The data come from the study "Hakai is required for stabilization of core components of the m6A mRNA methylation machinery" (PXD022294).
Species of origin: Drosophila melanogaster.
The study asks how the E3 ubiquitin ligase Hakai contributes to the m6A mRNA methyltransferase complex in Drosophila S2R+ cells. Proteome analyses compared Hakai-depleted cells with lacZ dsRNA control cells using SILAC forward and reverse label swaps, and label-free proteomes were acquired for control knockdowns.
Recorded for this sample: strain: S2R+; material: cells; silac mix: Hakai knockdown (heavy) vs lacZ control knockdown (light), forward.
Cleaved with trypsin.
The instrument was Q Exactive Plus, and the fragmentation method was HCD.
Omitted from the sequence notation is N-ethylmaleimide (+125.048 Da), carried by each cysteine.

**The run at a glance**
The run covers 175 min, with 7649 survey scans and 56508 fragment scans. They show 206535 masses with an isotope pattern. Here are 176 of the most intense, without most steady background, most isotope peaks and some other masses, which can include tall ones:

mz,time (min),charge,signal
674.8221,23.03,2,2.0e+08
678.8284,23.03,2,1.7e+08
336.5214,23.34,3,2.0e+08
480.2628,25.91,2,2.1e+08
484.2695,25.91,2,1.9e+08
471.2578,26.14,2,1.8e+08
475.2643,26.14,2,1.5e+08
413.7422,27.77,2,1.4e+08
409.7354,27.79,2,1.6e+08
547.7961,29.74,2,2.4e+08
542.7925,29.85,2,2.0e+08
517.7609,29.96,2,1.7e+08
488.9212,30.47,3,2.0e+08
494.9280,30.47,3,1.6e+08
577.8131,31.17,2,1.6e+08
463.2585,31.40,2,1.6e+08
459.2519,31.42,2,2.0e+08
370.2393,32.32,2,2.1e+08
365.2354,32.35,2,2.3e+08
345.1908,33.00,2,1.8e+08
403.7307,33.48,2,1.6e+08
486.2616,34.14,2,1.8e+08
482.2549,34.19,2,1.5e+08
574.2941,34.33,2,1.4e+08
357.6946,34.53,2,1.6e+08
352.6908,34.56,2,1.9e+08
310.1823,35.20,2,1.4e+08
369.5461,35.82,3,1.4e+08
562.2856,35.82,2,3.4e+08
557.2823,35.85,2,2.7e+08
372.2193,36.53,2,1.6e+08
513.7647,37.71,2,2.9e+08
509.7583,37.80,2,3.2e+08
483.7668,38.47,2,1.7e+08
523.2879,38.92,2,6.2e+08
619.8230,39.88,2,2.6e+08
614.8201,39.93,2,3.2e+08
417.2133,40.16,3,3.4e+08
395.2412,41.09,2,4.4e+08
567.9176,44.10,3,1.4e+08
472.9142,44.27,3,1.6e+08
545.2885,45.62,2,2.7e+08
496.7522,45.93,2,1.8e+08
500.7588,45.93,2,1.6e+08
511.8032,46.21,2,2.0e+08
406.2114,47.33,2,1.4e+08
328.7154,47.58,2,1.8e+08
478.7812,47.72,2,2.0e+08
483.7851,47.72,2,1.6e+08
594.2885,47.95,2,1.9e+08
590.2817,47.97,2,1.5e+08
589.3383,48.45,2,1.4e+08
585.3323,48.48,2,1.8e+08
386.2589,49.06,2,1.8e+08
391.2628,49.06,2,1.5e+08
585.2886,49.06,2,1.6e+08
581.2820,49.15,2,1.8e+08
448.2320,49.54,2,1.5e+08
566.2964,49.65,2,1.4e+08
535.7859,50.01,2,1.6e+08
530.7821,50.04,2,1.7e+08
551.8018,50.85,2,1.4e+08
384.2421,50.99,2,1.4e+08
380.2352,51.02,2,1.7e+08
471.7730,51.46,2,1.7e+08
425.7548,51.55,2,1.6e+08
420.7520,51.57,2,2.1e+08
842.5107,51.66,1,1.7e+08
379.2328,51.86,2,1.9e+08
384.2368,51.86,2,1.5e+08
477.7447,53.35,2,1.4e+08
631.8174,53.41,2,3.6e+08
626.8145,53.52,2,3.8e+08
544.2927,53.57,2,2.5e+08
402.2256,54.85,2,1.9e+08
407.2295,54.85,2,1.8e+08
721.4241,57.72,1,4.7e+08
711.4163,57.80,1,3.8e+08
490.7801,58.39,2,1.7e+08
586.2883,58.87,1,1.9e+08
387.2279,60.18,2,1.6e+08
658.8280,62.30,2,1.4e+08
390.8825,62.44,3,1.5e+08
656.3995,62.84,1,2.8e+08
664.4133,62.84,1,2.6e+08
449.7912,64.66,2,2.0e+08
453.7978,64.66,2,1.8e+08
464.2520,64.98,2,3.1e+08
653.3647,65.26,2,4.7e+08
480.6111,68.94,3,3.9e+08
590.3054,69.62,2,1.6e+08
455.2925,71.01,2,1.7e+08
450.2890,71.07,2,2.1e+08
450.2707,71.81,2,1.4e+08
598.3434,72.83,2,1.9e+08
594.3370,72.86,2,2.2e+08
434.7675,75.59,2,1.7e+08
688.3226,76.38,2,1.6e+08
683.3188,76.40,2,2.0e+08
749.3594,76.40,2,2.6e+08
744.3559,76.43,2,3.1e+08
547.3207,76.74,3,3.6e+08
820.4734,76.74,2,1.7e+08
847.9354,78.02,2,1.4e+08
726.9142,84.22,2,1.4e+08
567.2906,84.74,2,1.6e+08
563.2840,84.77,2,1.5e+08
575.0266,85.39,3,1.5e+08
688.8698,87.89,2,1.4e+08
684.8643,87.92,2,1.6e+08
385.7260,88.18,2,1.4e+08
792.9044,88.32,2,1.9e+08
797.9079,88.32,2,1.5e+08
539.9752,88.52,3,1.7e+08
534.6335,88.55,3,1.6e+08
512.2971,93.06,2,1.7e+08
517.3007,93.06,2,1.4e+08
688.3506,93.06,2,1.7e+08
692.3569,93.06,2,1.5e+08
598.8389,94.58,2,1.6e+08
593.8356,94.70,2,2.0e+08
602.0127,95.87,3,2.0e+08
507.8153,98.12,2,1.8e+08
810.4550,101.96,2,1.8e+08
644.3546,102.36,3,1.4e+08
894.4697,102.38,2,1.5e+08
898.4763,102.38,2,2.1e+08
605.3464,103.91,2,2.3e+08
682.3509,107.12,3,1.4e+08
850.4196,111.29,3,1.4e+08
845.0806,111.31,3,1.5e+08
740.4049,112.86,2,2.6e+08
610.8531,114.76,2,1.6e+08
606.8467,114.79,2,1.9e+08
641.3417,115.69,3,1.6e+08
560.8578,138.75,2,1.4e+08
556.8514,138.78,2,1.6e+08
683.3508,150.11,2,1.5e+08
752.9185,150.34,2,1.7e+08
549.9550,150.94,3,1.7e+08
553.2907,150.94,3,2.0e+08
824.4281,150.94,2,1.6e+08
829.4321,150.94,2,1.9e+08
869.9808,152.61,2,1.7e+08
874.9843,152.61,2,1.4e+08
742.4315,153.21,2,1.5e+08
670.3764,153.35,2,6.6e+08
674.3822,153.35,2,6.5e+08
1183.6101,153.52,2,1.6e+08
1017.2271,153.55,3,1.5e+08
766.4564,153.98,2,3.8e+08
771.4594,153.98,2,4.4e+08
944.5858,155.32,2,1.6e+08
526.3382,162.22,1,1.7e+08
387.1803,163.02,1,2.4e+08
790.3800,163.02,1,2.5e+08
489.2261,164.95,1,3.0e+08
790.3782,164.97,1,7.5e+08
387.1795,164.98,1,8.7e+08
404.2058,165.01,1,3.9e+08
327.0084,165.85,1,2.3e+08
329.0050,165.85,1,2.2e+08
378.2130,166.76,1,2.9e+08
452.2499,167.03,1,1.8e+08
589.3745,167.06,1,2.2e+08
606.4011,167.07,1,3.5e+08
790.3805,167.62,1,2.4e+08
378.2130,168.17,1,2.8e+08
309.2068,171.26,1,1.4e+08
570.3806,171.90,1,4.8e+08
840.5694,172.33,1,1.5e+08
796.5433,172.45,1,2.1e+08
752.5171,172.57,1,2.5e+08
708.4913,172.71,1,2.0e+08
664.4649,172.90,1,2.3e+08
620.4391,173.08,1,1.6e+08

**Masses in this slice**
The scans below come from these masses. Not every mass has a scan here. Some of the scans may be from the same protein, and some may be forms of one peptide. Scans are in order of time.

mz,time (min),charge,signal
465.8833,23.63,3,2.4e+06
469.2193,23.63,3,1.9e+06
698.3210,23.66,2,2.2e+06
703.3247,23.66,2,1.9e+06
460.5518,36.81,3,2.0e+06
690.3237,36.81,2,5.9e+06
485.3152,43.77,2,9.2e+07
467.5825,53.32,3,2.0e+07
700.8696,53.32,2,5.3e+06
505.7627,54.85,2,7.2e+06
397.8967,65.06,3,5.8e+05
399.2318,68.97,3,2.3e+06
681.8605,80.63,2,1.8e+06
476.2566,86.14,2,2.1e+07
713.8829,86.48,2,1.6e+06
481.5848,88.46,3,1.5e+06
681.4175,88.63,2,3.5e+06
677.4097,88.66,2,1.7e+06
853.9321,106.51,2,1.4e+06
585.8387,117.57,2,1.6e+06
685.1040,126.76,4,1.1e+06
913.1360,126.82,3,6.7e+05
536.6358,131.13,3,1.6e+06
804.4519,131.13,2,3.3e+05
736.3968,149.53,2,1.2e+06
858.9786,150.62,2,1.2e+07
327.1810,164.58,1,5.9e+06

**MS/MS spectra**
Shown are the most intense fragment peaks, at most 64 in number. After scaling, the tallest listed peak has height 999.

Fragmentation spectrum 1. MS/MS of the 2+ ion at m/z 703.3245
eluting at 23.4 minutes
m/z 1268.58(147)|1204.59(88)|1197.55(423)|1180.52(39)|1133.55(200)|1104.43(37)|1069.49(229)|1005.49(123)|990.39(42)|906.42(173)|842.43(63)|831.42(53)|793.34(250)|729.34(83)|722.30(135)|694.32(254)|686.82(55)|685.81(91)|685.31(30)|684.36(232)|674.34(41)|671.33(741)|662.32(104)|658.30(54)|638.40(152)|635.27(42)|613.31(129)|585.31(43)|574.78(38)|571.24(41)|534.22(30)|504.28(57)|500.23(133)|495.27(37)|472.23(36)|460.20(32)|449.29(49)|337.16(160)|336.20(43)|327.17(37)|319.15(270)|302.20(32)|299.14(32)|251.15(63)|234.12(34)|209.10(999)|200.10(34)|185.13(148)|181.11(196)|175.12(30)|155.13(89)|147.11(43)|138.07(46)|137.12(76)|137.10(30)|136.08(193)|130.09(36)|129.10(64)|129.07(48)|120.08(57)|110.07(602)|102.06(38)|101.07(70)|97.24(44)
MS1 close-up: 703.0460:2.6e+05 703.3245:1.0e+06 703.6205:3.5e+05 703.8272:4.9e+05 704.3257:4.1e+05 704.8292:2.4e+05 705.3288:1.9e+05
Possible sequences:
  HAQYLASTSM(ox)DR(+10) | 99%
Identified fragments:
  209.10 b2
  671.33 p-CH4SO++
  110.07 Imm-H
  1197.55 y10
  319.15 b3-H2O
  694.32 p-H2O++
  793.34 y7
  1069.49 y9
  1133.55 y10-CH4SO
  181.11 a2
  136.08 Imm-Y
  906.42 y8
  337.16 b3
  185.13 y1
  1268.58 y11
  722.30 y6
  500.23 b4
  613.31 b5
  1005.49 y9-CH4SO
  1204.59 y11-CH4SO
  729.34 y7-CH4SO
  101.07 Imm-Q
  842.43 y8-CH4SO
  658.30 y6-CH4SO
  585.31 a5
  635.27 y5
  1180.52 y10-NH3
  472.23 a4
  200.10 int. AQ
  534.22 y4

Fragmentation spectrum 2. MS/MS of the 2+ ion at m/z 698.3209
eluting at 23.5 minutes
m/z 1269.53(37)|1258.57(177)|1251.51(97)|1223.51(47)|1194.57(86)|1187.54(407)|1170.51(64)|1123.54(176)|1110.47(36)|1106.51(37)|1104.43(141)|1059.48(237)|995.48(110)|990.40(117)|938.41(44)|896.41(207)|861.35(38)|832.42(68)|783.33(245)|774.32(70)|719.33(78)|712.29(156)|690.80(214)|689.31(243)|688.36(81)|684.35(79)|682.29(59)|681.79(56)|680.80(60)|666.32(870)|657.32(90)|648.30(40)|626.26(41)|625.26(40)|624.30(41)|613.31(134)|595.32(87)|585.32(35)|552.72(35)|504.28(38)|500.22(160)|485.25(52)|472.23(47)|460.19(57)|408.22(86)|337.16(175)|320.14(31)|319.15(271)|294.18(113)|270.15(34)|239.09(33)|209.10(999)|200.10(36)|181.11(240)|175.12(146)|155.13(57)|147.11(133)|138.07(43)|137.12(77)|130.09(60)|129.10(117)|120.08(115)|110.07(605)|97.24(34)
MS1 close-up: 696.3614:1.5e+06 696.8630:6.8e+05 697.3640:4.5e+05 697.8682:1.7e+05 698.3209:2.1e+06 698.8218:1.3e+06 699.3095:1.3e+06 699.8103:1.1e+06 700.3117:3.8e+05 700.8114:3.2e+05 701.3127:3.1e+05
Relative to scan 1, the neutral mass is about 10.01 Da lighter. Shared peaks include that scan's b2, b3, b4 and b5. Moved by the same mass: that scan's y1 to 175.12, y5 to 625.26, y6 to 712.29, y7 to 783.33, y8 to 896.41.
Possible sequences:
  HAQYLASTSM(ox)DR | 99%
Identified fragments:
  209.10 b2
  666.32 p-CH4SO++
  110.07 Imm-H
  1187.54 y10
  319.15 b3-H2O
  783.33 y7
  689.31 p-H2O++
  181.11 a2
  1059.48 y9
  896.41 y8
  1258.57 y11
  1123.54 y10-CH4SO
  337.16 b3
  500.22 b4
  712.29 y6
  175.12 y1
  613.31 b5
  995.48 y9-CH4SO
  1194.57 y11-CH4SO
  684.35 b6
  719.33 y7-CH4SO
  832.42 y8-CH4SO
  1170.51 y10-NH3
  472.23 a4
  648.30 y6-CH4SO
  625.26 y5
  200.10 int. AQ
  585.32 a5
  320.14 b3-NH3
Likely co-fragmented peptide: MRGDENASENFK [z=2] - y1 147.11, y2 294.18, y3 408.22, b4 460.19, y5 624.30, b7 774.32, b8 861.35, b9 990.40, b10 1104.43, y10 1110.47, b11 1251.51

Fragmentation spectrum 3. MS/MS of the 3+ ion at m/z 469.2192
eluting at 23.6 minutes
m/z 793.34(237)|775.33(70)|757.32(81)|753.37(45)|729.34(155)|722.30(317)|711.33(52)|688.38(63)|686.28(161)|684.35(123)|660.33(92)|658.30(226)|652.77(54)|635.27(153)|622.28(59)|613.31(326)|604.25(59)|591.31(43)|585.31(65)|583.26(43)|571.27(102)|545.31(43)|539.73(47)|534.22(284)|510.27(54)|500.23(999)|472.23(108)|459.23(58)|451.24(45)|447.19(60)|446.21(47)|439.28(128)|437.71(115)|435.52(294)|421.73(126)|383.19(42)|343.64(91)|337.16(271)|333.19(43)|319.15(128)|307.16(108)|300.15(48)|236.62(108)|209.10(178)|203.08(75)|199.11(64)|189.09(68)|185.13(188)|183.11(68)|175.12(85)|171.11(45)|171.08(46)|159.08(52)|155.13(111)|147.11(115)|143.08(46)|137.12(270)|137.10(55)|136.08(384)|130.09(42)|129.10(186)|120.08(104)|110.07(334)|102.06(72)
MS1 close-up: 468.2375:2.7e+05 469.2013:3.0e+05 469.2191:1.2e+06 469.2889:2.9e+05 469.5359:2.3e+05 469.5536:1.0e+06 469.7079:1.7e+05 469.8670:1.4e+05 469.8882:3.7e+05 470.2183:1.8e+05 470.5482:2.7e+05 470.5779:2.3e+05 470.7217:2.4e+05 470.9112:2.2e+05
Same neutral mass as scan 1, at another charge and at about the same time. The peaks in common include that scan's b3, b4, b5, y1, y4, y5, y6 and y7.
Possible sequences:
  HAQYLASTSM(ox)DR(+10) | 99%
Identified fragments:
  500.23 b4
  136.08 Imm-Y
  110.07 Imm-H
  613.31 b5
  722.30 y6
  534.22 y4
  337.16 b3
  793.34 y7
  658.30 y6-CH4SO
  185.13 y1
  209.10 b2
  729.34 y7-CH4SO
  635.27 y5
  319.15 b3-H2O
  684.35 b6
  472.23 a4
  307.16 b5++
  571.27 y5-CH4SO
  775.33 y7-H2O
  189.09 int. ST
  585.31 a5
  447.19 y3
  159.08 int. AS
  300.15 y2
  171.08 int. ST-H2O
  753.37 b7-H2O
  383.19 y3-CH4SO

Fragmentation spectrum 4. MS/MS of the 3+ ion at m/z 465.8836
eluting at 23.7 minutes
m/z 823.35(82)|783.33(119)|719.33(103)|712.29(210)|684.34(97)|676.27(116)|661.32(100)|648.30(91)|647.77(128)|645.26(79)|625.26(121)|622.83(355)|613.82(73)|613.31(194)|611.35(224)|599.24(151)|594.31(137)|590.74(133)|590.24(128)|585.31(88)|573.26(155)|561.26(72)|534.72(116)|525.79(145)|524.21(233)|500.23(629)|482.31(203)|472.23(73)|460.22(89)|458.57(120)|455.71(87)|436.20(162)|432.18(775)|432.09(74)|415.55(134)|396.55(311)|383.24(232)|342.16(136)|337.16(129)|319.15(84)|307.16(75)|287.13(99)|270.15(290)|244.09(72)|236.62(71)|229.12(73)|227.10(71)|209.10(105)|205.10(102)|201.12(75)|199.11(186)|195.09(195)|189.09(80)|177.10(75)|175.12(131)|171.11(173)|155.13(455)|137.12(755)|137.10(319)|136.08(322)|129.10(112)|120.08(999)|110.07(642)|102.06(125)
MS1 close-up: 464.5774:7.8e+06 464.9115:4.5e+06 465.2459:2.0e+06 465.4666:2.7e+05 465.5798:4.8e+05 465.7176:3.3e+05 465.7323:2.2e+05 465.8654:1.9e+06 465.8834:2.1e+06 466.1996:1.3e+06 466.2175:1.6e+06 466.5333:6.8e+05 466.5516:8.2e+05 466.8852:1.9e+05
The same neutral mass as scan 2, in a different charge state and at about the same time. Shared peaks include that scan's b3, b4, b5, b6, y1, y5, y6 and y7.
Possible sequences:
  HAQYLASTSM(ox)DR | 99%
Identified fragments:
  110.07 Imm-H
  500.23 b4
  136.08 Imm-Y
  524.21 y4
  712.29 y6
  613.31 b5
  175.12 y1
  337.16 b3
  625.26 y5
  783.33 y7
  209.10 b2
  719.33 y7-CH4SO
  684.34 b6
  460.22 y4-CH4SO
  585.31 a5
  319.15 b3-H2O
  307.16 b5++
  472.23 a4
  561.26 y5-CH4SO

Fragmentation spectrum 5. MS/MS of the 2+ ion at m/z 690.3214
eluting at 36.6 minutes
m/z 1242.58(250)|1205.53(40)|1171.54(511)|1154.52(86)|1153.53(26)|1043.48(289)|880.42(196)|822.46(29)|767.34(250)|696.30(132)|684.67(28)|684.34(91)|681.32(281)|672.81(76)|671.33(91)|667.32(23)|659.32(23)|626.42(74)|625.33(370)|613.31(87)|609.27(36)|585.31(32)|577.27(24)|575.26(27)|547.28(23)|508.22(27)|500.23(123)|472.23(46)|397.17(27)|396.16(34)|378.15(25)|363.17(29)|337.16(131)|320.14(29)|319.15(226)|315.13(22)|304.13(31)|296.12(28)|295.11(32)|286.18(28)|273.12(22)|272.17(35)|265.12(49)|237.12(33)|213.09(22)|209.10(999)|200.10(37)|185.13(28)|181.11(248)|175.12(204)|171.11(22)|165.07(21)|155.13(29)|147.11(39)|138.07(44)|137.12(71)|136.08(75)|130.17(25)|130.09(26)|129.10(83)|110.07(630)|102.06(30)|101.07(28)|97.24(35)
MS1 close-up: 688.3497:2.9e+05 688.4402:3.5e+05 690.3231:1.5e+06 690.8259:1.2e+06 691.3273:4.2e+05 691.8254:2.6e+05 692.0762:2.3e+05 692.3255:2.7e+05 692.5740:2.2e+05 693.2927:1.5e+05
Relative to scan 2, this peptide measures about 16.00 Da lighter. Recurring here: that scan's b2, b3, b4, b5, b6 and y1. Shifted by that mass: that scan's y5 to 609.27, y6 to 696.30, y7 to 767.34, y8 to 880.42, y9 to 1043.48.
Possible sequences:
  HAQYLASTSMDR | 99%
Identified fragments:
  209.10 b2
  110.07 Imm-H
  1171.54 y10
  1043.48 y9
  681.32 p-H2O++
  767.34 y7
  1242.58 y11
  181.11 a2
  319.15 b3-H2O
  175.12 y1
  880.42 y8
  696.30 y6
  337.16 b3
  500.23 b4
  684.34 b6
  613.31 b5
  1154.52 y10-NH3
  136.08 Imm-Y
  472.23 a4
  1205.53 b11
  200.10 int. AQ
  609.27 y5
  585.31 a5
  363.17 int. AQY
  320.14 b3-NH3
  185.13 int. LA
  101.07 Imm-Q
  508.22 y4
  1153.53 y10-H2O
  577.27 y10-H2O++
  667.32 b6-NH3
  273.12 y2-NH3

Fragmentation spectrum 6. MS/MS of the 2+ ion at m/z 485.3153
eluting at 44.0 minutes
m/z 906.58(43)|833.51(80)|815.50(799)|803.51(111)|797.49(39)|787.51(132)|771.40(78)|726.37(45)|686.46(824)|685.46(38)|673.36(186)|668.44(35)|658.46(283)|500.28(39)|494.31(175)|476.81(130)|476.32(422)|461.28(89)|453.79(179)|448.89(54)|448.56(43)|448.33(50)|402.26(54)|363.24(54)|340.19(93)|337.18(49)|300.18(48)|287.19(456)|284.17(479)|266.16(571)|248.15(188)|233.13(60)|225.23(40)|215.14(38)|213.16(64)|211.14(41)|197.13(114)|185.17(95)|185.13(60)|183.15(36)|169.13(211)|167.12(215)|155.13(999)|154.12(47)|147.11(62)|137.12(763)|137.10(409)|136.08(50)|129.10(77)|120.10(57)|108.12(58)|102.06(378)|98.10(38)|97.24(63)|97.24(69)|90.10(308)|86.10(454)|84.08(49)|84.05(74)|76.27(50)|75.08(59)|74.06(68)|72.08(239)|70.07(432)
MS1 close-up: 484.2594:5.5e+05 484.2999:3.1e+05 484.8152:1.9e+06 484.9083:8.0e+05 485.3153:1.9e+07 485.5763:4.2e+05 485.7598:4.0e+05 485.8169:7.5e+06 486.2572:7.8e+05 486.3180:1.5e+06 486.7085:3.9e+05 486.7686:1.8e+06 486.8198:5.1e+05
Possible sequences: no reliable match

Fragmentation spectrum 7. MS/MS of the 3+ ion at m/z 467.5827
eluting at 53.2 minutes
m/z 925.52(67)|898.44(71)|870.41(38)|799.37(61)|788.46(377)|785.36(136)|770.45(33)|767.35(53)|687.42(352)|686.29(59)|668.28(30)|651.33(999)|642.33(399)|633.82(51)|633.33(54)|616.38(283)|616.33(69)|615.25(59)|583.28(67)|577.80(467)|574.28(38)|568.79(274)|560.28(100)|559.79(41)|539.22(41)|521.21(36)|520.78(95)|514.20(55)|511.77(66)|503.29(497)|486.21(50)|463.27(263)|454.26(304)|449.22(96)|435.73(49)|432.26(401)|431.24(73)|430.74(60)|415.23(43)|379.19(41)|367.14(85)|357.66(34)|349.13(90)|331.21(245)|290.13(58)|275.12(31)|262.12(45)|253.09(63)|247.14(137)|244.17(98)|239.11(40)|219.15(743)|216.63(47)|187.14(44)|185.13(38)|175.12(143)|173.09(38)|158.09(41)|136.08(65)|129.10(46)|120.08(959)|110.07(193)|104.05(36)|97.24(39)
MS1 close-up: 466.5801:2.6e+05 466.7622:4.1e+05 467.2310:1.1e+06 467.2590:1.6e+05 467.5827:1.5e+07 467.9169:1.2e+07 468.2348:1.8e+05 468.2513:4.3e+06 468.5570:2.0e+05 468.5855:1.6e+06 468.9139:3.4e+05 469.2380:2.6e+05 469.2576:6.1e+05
Possible sequences:
  VFNDHTALATGVR | 99%
Identified fragments:
  651.33 y12++
  120.08 Imm-F
  219.15 a2
  503.29 y5
  577.80 y11++
  432.26 y4
  642.33 y12-H2O++
  788.46 y8
  687.42 y7
  454.26 y9-H2O++
  616.38 y6
  568.79 y11-H2O++
  463.27 y9++
  331.21 y3
  110.07 Imm-H
  175.12 y1
  247.14 b2
  785.36 b7
  520.78 y10++
  367.14 int. NDH
  898.44 b8
  925.52 y9
  511.77 y10-H2O++
  253.09 int. DH
  514.20 int. FNDH
  767.35 b7-H2O
  216.63 y4++
  262.12 int. FN
  415.23 y4-NH3
  158.09 y1-NH3
  239.11 int. HT
  173.09 int. TA
  185.13 int. AL
  357.66 b6++
  770.45 y8-H2O

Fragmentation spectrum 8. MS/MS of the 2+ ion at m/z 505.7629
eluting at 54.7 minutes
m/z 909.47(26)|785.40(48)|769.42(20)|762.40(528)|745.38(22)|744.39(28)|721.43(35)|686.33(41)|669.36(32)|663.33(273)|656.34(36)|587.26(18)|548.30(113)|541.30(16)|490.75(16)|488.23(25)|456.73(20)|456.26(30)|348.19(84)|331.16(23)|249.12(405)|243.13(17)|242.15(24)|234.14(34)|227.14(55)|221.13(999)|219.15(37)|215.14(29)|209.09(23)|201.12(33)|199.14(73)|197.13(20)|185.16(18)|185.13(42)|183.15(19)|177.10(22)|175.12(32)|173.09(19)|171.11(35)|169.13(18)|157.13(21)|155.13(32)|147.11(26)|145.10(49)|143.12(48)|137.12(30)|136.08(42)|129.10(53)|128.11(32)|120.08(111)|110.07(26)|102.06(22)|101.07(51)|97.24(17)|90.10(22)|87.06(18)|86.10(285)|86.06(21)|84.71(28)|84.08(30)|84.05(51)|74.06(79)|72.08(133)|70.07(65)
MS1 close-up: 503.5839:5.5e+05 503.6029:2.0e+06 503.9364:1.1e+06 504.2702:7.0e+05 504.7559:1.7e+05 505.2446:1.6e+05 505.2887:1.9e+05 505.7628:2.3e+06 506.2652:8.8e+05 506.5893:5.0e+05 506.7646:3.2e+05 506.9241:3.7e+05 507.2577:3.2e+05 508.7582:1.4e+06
Possible sequences:
  TFVFLCR | 90%
Identified fragments:
  221.13 a2
  762.40 y5
  249.12 b2
  86.10 Imm-L/I
  663.33 y4
  72.08 Imm-V
  120.08 Imm-F
  348.19 b3
  74.06 a1
  175.12 y1
  909.47 y6
  745.38 y5-NH3

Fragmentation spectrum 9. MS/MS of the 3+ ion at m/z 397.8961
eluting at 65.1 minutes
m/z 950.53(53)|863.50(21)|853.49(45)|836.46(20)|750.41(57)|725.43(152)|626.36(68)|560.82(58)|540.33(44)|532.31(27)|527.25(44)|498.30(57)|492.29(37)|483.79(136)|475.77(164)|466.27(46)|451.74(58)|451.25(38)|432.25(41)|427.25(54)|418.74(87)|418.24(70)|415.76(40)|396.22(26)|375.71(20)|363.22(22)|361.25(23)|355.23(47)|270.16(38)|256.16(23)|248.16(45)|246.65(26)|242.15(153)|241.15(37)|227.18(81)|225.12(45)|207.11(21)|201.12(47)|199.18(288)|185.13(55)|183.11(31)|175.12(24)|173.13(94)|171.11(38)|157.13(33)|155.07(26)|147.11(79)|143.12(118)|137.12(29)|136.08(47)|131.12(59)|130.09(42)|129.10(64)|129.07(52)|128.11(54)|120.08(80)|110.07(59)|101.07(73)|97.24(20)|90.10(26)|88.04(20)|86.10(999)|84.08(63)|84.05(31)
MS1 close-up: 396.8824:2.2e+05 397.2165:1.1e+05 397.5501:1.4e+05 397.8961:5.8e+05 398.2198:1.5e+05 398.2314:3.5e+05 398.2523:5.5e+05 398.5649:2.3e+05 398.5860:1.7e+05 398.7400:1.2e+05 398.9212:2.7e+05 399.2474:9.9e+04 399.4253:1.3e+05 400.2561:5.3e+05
Possible sequences:
  AGISLNDKFVK | 99%
Identified fragments:
  86.10 Imm-L/I
  475.77 y8++
  242.15 b3
  143.12 int. GI-CO
  173.13 int. IS-CO
  120.08 Imm-F
  147.11 y1
  101.07 a2
  129.10 y1-H2O
  84.08 Imm-K-NH3
  560.82 y10++
  750.41 y6
  950.53 y8
  129.07 b2
  201.12 int. IS
  130.09 y1-NH3
  432.25 y7++
  171.11 int. GI
  183.11 int. IS-H2O
  532.31 y9++
  863.50 y7
  375.71 y6++
  88.04 Imm-D

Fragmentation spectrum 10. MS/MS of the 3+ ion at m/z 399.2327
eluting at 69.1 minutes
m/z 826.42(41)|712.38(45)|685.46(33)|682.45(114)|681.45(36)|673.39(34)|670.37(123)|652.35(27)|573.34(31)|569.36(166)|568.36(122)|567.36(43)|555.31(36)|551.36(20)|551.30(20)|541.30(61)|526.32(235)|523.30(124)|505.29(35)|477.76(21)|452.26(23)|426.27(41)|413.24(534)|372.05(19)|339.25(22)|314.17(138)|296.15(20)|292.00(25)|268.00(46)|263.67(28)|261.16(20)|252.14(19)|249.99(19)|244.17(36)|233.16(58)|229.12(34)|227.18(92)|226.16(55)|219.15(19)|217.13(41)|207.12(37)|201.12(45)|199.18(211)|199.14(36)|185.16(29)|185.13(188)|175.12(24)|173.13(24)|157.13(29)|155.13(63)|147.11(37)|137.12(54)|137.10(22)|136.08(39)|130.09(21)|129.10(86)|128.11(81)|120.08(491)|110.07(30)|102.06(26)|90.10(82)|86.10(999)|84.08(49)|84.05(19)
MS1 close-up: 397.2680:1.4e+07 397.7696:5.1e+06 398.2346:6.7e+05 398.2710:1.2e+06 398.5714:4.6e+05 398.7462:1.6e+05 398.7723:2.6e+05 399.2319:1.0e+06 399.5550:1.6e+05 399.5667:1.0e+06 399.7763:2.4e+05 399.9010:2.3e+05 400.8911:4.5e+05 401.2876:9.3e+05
Possible sequences:
  VALELSHGKNK | 85%
  another sequence or form | 15%
Identified fragments:
  86.10 Imm-L/I
  413.24 b4
  526.32 b5
  314.17 int. ALE
  670.37 y6
  129.10 y1-H2O
  84.08 Imm-K-NH3
  147.11 y1
  110.07 Imm-H
  652.35 y6-H2O
  102.06 Imm-E
  130.09 y1-NH3
  261.16 y2
  84.05 Imm-E-H2O

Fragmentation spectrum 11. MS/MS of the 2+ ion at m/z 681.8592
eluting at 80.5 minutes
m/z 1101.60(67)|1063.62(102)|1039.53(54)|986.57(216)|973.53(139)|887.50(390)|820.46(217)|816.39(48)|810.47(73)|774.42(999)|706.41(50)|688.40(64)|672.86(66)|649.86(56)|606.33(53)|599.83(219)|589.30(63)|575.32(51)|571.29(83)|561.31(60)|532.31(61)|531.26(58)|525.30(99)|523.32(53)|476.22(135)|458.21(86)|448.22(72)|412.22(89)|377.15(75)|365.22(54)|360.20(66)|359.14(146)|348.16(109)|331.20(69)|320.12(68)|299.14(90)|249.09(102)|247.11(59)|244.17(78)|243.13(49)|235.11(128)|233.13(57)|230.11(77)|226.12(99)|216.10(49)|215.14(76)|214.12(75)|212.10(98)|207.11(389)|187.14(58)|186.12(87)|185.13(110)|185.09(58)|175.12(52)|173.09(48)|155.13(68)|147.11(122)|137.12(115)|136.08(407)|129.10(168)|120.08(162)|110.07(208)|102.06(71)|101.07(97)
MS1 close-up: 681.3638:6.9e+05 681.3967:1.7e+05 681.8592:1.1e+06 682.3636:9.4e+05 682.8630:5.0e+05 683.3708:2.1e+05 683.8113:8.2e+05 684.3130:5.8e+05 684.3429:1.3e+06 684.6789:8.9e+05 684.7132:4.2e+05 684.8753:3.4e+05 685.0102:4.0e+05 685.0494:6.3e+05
Possible sequences:
  GATM(ox)VLPAAGFSPK | 99%
Identified fragments:
  774.42 y8
  887.50 y9
  986.57 y10
  129.10 y1-H2O
  120.08 Imm-F
  359.14 b4-H2O
  476.22 b5
  147.11 y1
  348.16 int. TM(ox)V
  525.30 b6-CH4SO
  212.10 b3-H2O
  101.07 a2
  412.22 b5-CH4SO
  458.21 b5-H2O
  571.29 b6-H2O
  244.17 y2
  230.11 b3
  377.15 b4
  448.22 a5
  331.20 y3
  360.20 int. M(ox)VL
  672.86 p-H2O++
  589.30 b6
  561.31 a6
  531.26 int. PAAGFS
  649.86 p-CH4SO++
  606.33 y6

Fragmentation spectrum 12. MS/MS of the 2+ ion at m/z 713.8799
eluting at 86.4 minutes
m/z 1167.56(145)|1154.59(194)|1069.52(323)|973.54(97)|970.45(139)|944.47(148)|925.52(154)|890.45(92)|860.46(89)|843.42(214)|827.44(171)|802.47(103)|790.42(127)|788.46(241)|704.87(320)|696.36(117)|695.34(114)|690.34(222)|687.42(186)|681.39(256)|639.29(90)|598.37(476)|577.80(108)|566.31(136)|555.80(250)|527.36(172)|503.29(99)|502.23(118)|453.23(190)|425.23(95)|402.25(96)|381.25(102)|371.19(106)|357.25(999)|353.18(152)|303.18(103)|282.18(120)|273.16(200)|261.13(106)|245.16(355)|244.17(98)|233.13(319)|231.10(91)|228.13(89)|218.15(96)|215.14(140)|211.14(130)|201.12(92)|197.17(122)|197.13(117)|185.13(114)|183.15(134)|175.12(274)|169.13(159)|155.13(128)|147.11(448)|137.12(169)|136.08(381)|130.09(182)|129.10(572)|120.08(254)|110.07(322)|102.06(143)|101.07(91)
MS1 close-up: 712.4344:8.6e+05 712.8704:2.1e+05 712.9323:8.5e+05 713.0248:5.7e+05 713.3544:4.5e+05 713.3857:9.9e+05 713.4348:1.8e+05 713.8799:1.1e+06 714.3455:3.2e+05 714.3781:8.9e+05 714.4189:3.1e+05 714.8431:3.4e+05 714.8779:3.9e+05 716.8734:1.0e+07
Against scan 7, the neutral mass is about 26.02 Da heavier. Recurring here: that scan's y1, y5, y7, y8, y9 and y11++. Shifted by that mass: scan 7's b2 to 273.16.
Possible sequences:
  (+26)-VFNDHTALATGVR | 75%
  another sequence or form | 25%
Identified fragments:
  598.37 y6-H2O
  245.16 a2
  110.07 Imm-H
  704.87 p-H2O++
  175.12 y1
  120.08 Imm-F
  788.46 y8
  273.16 b2
  1154.59 y11
  687.42 y7
  925.52 y9
  502.23 b4
  577.80 y11++
  503.29 y5
  639.29 b5

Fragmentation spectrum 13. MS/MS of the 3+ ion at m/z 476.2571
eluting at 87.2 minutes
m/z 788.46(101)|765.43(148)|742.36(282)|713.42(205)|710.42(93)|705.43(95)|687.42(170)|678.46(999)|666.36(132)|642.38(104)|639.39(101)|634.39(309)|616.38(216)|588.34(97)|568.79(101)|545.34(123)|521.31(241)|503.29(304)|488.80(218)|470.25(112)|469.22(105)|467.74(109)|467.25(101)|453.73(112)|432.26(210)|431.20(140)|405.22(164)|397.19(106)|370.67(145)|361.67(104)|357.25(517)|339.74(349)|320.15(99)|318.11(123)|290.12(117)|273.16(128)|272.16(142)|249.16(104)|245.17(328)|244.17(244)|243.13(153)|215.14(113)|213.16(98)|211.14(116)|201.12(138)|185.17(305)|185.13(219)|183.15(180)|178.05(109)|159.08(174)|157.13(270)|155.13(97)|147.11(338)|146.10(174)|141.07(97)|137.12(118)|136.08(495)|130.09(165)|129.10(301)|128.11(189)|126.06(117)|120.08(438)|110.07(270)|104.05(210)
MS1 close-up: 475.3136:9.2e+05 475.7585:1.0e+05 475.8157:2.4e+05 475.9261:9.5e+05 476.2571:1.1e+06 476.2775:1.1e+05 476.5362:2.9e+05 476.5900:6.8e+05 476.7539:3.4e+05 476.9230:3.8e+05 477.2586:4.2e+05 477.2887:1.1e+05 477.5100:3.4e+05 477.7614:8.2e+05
Relative to scan 7, the neutral mass is about 26.02 Da heavier. Recurring here: scan 7's y4, y5, y6, y7 and y8. Shifted by that mass, divided by the ion's charge: scan 7's b2 to 273.16, b6++ to 370.67.
Possible sequences:
  (+26)-VFNDHTALATGVR | 80%
  another sequence or form | 20%
Identified fragments:
  120.08 Imm-F
  245.17 a2
  503.29 y5
  110.07 Imm-H
  616.38 y6
  432.26 y4
  687.42 y7
  370.67 b6++
  273.16 b2
  470.25 p-H2O+++
  453.73 b8-H2O++
  397.19 b7-H2O++
  361.67 b6-H2O++
  788.46 y8
  568.79 y11-H2O++
  320.15 b5++

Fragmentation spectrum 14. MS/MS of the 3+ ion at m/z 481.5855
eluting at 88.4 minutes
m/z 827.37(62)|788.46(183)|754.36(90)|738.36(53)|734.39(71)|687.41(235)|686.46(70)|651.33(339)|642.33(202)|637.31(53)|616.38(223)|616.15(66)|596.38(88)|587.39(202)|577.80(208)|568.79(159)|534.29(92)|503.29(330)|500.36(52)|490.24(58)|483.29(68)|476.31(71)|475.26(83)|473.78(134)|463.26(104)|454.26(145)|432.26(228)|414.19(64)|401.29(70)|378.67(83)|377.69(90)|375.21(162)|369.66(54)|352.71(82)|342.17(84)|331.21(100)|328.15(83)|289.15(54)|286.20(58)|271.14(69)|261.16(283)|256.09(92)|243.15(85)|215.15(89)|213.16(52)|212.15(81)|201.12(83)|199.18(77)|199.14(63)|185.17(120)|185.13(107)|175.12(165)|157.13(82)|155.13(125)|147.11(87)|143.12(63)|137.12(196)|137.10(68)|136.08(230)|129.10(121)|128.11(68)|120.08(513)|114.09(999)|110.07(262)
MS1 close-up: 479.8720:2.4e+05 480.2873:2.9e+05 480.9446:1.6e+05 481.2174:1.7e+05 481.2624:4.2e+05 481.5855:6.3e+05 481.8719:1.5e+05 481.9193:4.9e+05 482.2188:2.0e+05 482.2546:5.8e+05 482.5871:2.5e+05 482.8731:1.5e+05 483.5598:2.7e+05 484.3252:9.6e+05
Compared with scan 7, this peptide measures about 42.01 Da heavier. The peaks in common include that scan's y4, y5, y6, y7, y8, y9++, y11++ and y12++. Moved by the same mass, divided by the ion's charge: scan 7's b2 to 289.15, b6++ to 378.67, b7 to 827.37.
Possible sequences:
  (ac)-VFNDHTALATGVR | 80%
  another sequence or form | 20%
Identified fragments:
  114.09 a1
  120.08 Imm-F
  651.33 y12++
  503.29 y5
  261.16 a2
  110.07 Imm-H
  687.41 y7
  432.26 y4
  616.38 y6
  577.80 y11++
  642.33 y12-H2O++
  788.46 y8
  175.12 y1
  568.79 y11-H2O++
  454.26 y9-H2O++
  185.13 int. AL
  463.26 y9++
  331.21 y3
  328.15 b5++
  378.67 b6++
  157.13 int. AL-CO
  271.14 b2-H2O
  414.19 b7++
  827.37 b7
  369.66 b6-H2O++
  289.15 b2

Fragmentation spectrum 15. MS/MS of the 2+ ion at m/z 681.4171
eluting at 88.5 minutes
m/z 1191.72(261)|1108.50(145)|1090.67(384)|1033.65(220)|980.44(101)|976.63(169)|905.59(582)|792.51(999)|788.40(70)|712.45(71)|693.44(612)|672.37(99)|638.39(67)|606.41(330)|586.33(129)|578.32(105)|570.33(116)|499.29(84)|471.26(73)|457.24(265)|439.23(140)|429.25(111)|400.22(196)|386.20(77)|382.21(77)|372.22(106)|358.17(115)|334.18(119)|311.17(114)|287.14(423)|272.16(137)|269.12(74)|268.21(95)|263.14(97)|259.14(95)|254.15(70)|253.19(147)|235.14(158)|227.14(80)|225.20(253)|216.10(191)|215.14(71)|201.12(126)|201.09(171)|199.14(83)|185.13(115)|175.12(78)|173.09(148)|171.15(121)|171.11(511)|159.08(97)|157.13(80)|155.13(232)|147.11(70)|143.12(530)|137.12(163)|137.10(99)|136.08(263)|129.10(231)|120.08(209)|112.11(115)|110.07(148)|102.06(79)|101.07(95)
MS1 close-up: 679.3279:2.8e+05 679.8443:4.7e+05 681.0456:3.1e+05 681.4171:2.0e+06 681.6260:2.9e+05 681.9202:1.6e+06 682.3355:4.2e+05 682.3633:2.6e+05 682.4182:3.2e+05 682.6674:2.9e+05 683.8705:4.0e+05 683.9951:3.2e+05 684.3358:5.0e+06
Possible sequences:
  AVTGGAIVSPQLIK(+8) | 99%
Identified fragments:
  792.51 y7
  693.44 y6
  905.59 y8
  143.12 a2
  171.11 b2
  287.14 int. TGGA
  1090.67 y11
  606.41 y5
  457.24 b6
  1191.72 y12
  155.13 y1
  1033.65 y10
  216.10 int. TGG
  976.63 y9
  137.12 y1-H2O
  439.23 b6-H2O
  272.16 b3
  201.12 int. VT
  570.33 b7
  185.13 int. AI
  311.17 b4-H2O
  429.25 a6
  159.08 int. TG
  268.21 y2
  101.07 Imm-Q
  157.13 int. AI-CO
  386.20 b5
  254.15 b3-H2O

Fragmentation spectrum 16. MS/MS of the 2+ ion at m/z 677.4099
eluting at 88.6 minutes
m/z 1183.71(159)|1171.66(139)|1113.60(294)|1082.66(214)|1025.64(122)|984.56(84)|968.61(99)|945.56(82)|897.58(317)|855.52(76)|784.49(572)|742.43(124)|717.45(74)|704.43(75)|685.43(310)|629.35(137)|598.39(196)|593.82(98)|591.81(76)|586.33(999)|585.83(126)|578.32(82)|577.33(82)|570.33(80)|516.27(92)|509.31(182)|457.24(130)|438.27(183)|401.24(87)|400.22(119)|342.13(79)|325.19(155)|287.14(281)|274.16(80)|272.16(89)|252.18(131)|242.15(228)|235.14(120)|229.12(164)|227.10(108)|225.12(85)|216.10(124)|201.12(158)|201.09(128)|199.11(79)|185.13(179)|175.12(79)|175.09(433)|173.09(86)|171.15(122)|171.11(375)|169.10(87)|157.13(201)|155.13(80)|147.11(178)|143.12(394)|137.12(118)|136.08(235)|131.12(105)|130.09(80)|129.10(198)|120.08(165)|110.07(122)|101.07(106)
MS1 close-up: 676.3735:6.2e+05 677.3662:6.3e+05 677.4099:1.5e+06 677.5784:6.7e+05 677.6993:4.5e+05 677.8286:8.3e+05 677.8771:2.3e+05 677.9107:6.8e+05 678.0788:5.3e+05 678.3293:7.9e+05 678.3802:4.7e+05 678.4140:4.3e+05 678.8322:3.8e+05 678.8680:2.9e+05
Relative to scan 15, this peptide measures about 8.01 Da lighter. The peaks in common include scan 15's b2, b3, b6 and b7. Shifted by that mass: scan 15's y1 to 147.11, y5 to 598.39, y6 to 685.43, y7 to 784.49, y8 to 897.58.
Possible sequences:
  AVTGGAIVSPQLIK | 99%
Identified fragments:
  784.49 y7
  143.12 a2
  171.11 b2
  897.58 y8
  685.43 y6
  287.14 int. TGGA
  242.15 int. GAI
  1082.66 y11
  129.10 y1-H2O
  598.39 y5
  147.11 y1
  1183.71 y12
  457.24 b6
  216.10 int. TGG
  1025.64 y10
  101.07 Imm-Q
  968.61 y9
  272.16 b3
  130.09 y1-NH3
  570.33 b7

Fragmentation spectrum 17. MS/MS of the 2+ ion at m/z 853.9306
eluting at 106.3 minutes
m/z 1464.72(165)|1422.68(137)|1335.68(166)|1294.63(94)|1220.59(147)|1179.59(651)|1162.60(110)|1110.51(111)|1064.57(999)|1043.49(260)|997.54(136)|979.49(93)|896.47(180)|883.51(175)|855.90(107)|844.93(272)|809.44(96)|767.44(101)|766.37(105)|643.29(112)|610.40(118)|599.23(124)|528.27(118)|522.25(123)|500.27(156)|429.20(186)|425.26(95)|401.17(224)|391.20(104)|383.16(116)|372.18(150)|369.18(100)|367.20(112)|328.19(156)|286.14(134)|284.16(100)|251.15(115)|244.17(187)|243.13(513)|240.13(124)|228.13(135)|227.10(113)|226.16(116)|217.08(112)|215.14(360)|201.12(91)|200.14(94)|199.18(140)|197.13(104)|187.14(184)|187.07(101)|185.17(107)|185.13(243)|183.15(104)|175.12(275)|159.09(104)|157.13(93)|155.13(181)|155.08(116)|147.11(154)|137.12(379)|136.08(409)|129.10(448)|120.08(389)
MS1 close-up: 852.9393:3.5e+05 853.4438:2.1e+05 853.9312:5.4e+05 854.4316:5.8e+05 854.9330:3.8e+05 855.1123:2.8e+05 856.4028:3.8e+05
Possible sequences:
  LEEGVDPASFTAETLK | 99%
Identified fragments:
  1064.57 y10
  1179.59 y11
  243.13 b2
  129.10 y1-H2O
  120.08 Imm-F
  215.14 a2
  401.17 int. EGVD
  429.20 b4
  896.47 y8
  1335.68 y13
  1464.72 y14
  500.27 a5
  147.11 y1
  372.18 b3
  286.14 int. EGV
  528.27 b5
  643.29 b6
  369.18 int. GVDP
  809.44 y7

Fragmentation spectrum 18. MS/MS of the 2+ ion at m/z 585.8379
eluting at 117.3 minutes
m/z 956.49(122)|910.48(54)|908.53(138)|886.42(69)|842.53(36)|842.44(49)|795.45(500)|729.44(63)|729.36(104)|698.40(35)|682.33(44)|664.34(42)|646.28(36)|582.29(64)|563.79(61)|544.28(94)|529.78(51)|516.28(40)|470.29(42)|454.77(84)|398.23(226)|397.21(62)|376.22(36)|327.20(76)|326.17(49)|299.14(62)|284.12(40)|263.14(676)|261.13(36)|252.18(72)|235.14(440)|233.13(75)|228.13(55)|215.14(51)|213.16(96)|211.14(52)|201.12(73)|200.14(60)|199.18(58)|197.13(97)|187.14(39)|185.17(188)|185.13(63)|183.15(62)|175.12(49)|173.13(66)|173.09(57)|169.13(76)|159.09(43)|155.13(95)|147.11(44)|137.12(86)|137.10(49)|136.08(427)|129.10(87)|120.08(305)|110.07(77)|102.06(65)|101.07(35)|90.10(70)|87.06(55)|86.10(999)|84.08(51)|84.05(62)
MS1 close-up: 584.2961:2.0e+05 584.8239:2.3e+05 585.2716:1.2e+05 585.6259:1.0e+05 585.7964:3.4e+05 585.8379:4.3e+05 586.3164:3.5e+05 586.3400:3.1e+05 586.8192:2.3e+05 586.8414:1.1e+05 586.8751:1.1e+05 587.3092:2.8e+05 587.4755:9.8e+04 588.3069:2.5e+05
Possible sequences:
  YVIPIDAFPK(+8) | 99%
Identified fragments:
  86.10 Imm-L/I
  263.14 b2
  795.45 y7
  235.14 a2
  136.08 Imm-Y
  120.08 Imm-F
  398.23 y7++
  185.17 int. VI-CO
  908.53 y8
  213.16 int. VI
  155.13 y1
  544.28 int. PIDAF
  137.12 y1-H2O
  454.77 y8++
  252.18 y2
  183.15 int. IP-CO
  397.21 int. PIDA
  211.14 int. IP
  326.17 int. PID
  470.29 y4
  376.22 b3
  698.40 y6

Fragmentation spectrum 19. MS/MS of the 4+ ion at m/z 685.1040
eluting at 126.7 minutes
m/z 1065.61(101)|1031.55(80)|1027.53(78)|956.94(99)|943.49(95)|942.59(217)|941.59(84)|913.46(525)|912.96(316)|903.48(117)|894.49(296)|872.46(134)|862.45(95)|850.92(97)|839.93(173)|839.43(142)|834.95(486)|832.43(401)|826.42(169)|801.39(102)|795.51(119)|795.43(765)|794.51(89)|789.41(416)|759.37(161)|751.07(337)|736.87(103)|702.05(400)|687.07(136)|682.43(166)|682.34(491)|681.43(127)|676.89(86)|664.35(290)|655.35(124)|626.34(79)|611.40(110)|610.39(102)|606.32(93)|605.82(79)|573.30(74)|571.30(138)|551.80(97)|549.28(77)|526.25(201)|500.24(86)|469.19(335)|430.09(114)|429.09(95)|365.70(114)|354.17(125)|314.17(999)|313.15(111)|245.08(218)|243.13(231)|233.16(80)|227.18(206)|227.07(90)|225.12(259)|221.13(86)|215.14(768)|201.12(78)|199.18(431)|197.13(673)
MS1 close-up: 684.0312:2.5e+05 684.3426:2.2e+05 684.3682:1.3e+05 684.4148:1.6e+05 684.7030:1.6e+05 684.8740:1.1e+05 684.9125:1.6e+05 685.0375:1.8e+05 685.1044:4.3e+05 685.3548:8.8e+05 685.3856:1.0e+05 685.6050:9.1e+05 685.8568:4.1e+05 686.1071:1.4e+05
Possible sequences:
  EIEDFLNAHPQVIEAHVIGVPDER(+10) | 99%
Identified fragments:
  314.17 y2
  215.14 a2
  795.43 y7
  197.13 int. VP
  682.34 y6
  834.95 y15++
  789.41 y21+++
  832.43 y22+++
  702.05 y19+++
  751.07 y20+++
  469.19 b4-H2O
  894.49 y8
  664.35 y18+++
  225.12 b2-H2O
  243.13 b2
  245.08 int. ED
  526.25 y4
  354.17 b3-H2O
  903.48 y16++
  551.80 y10++
  227.07 int. ED-H2O
  1031.55 y9
  626.34 y17+++

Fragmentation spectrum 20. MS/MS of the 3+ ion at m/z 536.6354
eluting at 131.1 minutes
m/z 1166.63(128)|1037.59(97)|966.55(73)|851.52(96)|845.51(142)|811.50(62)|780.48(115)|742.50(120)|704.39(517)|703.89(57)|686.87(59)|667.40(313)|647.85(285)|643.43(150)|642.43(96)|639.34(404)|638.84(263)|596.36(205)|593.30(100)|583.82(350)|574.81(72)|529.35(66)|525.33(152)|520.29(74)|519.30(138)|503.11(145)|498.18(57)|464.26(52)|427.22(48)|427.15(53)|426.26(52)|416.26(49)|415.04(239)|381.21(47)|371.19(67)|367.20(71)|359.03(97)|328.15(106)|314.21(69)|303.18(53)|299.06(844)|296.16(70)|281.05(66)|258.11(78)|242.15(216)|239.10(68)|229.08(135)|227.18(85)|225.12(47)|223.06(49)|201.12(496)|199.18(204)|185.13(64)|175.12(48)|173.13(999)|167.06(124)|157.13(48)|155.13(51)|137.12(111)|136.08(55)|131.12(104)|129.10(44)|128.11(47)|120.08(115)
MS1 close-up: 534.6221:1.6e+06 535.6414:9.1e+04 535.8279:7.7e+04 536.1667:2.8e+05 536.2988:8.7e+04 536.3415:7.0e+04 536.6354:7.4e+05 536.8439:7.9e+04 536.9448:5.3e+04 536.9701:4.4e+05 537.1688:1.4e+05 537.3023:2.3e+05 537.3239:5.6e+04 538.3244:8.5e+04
Possible sequences:
  SLLQEADALAAGFR(+10)K(+8) | 99%
Identified fragments:
  173.13 a2
  704.39 y13++
  201.12 b2
  639.34 y12-NH3++
  583.82 y11++
  667.40 y6
  647.85 y12++
  638.84 y12-H2O++
  242.15 int. LQ
  596.36 y5
  199.18 int. LL-CO
  525.33 y4
  519.30 y10++
  1166.63 y11
  780.48 y7
  120.08 Imm-F
  137.12 y1-H2O
  1037.59 y10
  851.52 y8
  227.18 int. LL
  258.11 int. QE
  966.55 y9
  574.81 y11-H2O++
  314.21 b3
  371.19 int. LQE
  185.13 int. AL
  426.26 y8++
  155.13 y1
  157.13 int. AL-CO

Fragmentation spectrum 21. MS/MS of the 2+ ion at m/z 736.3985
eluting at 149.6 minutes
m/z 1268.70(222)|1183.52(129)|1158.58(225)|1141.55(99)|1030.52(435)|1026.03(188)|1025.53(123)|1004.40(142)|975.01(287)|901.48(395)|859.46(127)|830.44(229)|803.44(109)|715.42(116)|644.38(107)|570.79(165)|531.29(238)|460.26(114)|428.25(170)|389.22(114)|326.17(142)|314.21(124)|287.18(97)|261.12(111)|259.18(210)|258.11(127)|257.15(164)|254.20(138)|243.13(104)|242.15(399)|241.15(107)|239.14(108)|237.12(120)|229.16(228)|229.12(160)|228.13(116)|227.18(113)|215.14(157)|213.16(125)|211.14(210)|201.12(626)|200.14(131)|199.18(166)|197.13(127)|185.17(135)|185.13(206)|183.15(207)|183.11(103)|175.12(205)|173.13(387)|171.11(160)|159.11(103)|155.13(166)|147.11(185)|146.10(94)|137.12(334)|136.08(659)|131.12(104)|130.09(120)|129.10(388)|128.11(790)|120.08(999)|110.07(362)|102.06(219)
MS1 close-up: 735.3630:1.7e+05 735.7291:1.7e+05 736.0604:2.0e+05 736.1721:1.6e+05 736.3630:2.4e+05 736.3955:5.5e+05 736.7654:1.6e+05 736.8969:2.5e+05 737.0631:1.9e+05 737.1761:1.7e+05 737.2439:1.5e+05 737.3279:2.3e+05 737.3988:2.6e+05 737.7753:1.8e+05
Compared with scan 20, this peptide measures about 136.10 Da lighter. Shared peaks include that scan's b2 and b3. Moved by the same mass: that scan's y4 to 389.22 (y3 here), y5 to 460.26 (y4 here), y6 to 531.29 (y5 here), y7 to 644.38 (y6 here), y8 to 715.42 (y7 here).
Possible sequences:
  SLLQEADALAAGFR(+10) | 90%
Identified fragments:
  120.08 Imm-F
  201.12 b2
  1030.52 y10
  901.48 y9
  173.13 a2
  531.29 y5
  830.44 y8
  1158.58 y11
  102.06 Imm-E
  185.13 y1
  570.79 y11-H2O++
  258.11 int. ADA
  314.21 b3
  715.42 y7
  389.22 y3
  460.26 y4
  644.38 y6
  183.11 b2-H2O
  1141.55 y11-NH3

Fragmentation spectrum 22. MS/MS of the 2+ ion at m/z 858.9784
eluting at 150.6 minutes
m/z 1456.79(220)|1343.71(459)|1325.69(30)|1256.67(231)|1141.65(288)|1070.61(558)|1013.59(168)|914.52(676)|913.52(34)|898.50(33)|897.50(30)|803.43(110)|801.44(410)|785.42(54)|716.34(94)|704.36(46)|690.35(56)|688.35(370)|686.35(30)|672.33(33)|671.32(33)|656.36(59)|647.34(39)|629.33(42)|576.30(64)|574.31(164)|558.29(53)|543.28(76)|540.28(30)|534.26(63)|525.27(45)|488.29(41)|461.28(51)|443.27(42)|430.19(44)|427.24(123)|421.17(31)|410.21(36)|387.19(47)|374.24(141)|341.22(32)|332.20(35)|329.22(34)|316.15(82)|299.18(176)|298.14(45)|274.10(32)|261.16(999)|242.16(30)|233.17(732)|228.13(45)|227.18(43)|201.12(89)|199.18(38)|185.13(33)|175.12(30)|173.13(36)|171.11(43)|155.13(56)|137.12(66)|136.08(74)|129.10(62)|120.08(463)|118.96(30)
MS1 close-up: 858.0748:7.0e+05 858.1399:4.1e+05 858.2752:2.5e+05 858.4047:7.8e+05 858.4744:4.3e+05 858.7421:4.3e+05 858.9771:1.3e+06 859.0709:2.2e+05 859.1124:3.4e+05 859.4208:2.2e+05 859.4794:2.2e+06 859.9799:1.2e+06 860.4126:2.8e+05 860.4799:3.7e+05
Possible sequences: unassigned

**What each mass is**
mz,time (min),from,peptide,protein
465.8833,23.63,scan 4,HAQYLASTSM(ox)DR,Prp19
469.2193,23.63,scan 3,HAQYLASTSM(ox)DR(+10),Prp19
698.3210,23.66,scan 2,HAQYLASTSM(ox)DR,Prp19
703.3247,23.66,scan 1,HAQYLASTSM(ox)DR(+10),Prp19
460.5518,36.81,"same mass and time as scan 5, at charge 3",HAQYLASTSMDR,Prp19
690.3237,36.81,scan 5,HAQYLASTSMDR,Prp19
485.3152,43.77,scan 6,not assigned,-
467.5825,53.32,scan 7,VFNDHTALATGVR,Prp19
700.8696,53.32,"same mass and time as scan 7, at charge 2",VFNDHTALATGVR,Prp19
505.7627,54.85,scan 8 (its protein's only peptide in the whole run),TFVFLCR,FI16918p1 (Q6IK96) (rests on one peptide)
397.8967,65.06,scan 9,AGISLNDKFVK,Gapdh2 (or a close relative)
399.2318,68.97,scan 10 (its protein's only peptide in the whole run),VALELSHGKNK,"Uncharacterized protein, isoform C (Q9VB40) (rests on one peptide)"
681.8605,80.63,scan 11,GATM(ox)VLPAAGFSPK,Acsf2
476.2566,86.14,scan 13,(+26)-VFNDHTALATGVR (uncertain),"Prp19, if the peptide is right"
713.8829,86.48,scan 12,(+26)-VFNDHTALATGVR (uncertain),"Prp19, if the peptide is right"
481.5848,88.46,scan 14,(ac)-VFNDHTALATGVR (uncertain),"Prp19, if the peptide is right"
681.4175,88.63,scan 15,AVTGGAIVSPQLIK(+8),Acsf2
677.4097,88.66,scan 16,AVTGGAIVSPQLIK,Acsf2
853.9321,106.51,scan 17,LEEGVDPASFTAETLK,Acsf2
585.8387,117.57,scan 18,YVIPIDAFPK(+8),Acsf2
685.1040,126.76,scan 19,EIEDFLNAHPQVIEAHVIGVPDER(+10),Acsf2
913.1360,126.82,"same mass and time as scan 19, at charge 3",EIEDFLNAHPQVIEAHVIGVPDER(+10),Acsf2
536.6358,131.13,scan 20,SLLQEADALAAGFR(+10)K(+8),Acsf2
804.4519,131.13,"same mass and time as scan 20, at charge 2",SLLQEADALAAGFR(+10)K(+8),Acsf2
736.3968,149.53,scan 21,SLLQEADALAAGFR(+10),Acsf2
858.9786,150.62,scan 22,not assigned,-
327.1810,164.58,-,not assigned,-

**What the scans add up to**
- Scans 1, 2, 3, 4, 5 and 7: 2 peptides of Pre-mRNA-processing factor 19 (Prp19, Q7KLW9). These scans cover residues 470-482 and 486-497 of its 505 residues. Scans 12, 13 and 14 may belong here too.
- Scans 11, 15, 16, 17, 18, 19, 20 and 21: 7 peptides of Medium-chain acyl-CoA ligase ACSF2, mitochondrial (Acsf2, Q9VMR6). These scans cover residues 79-93, 296-309, 350-363, 493-516, 527-542 and 557-566 of its 593 residues.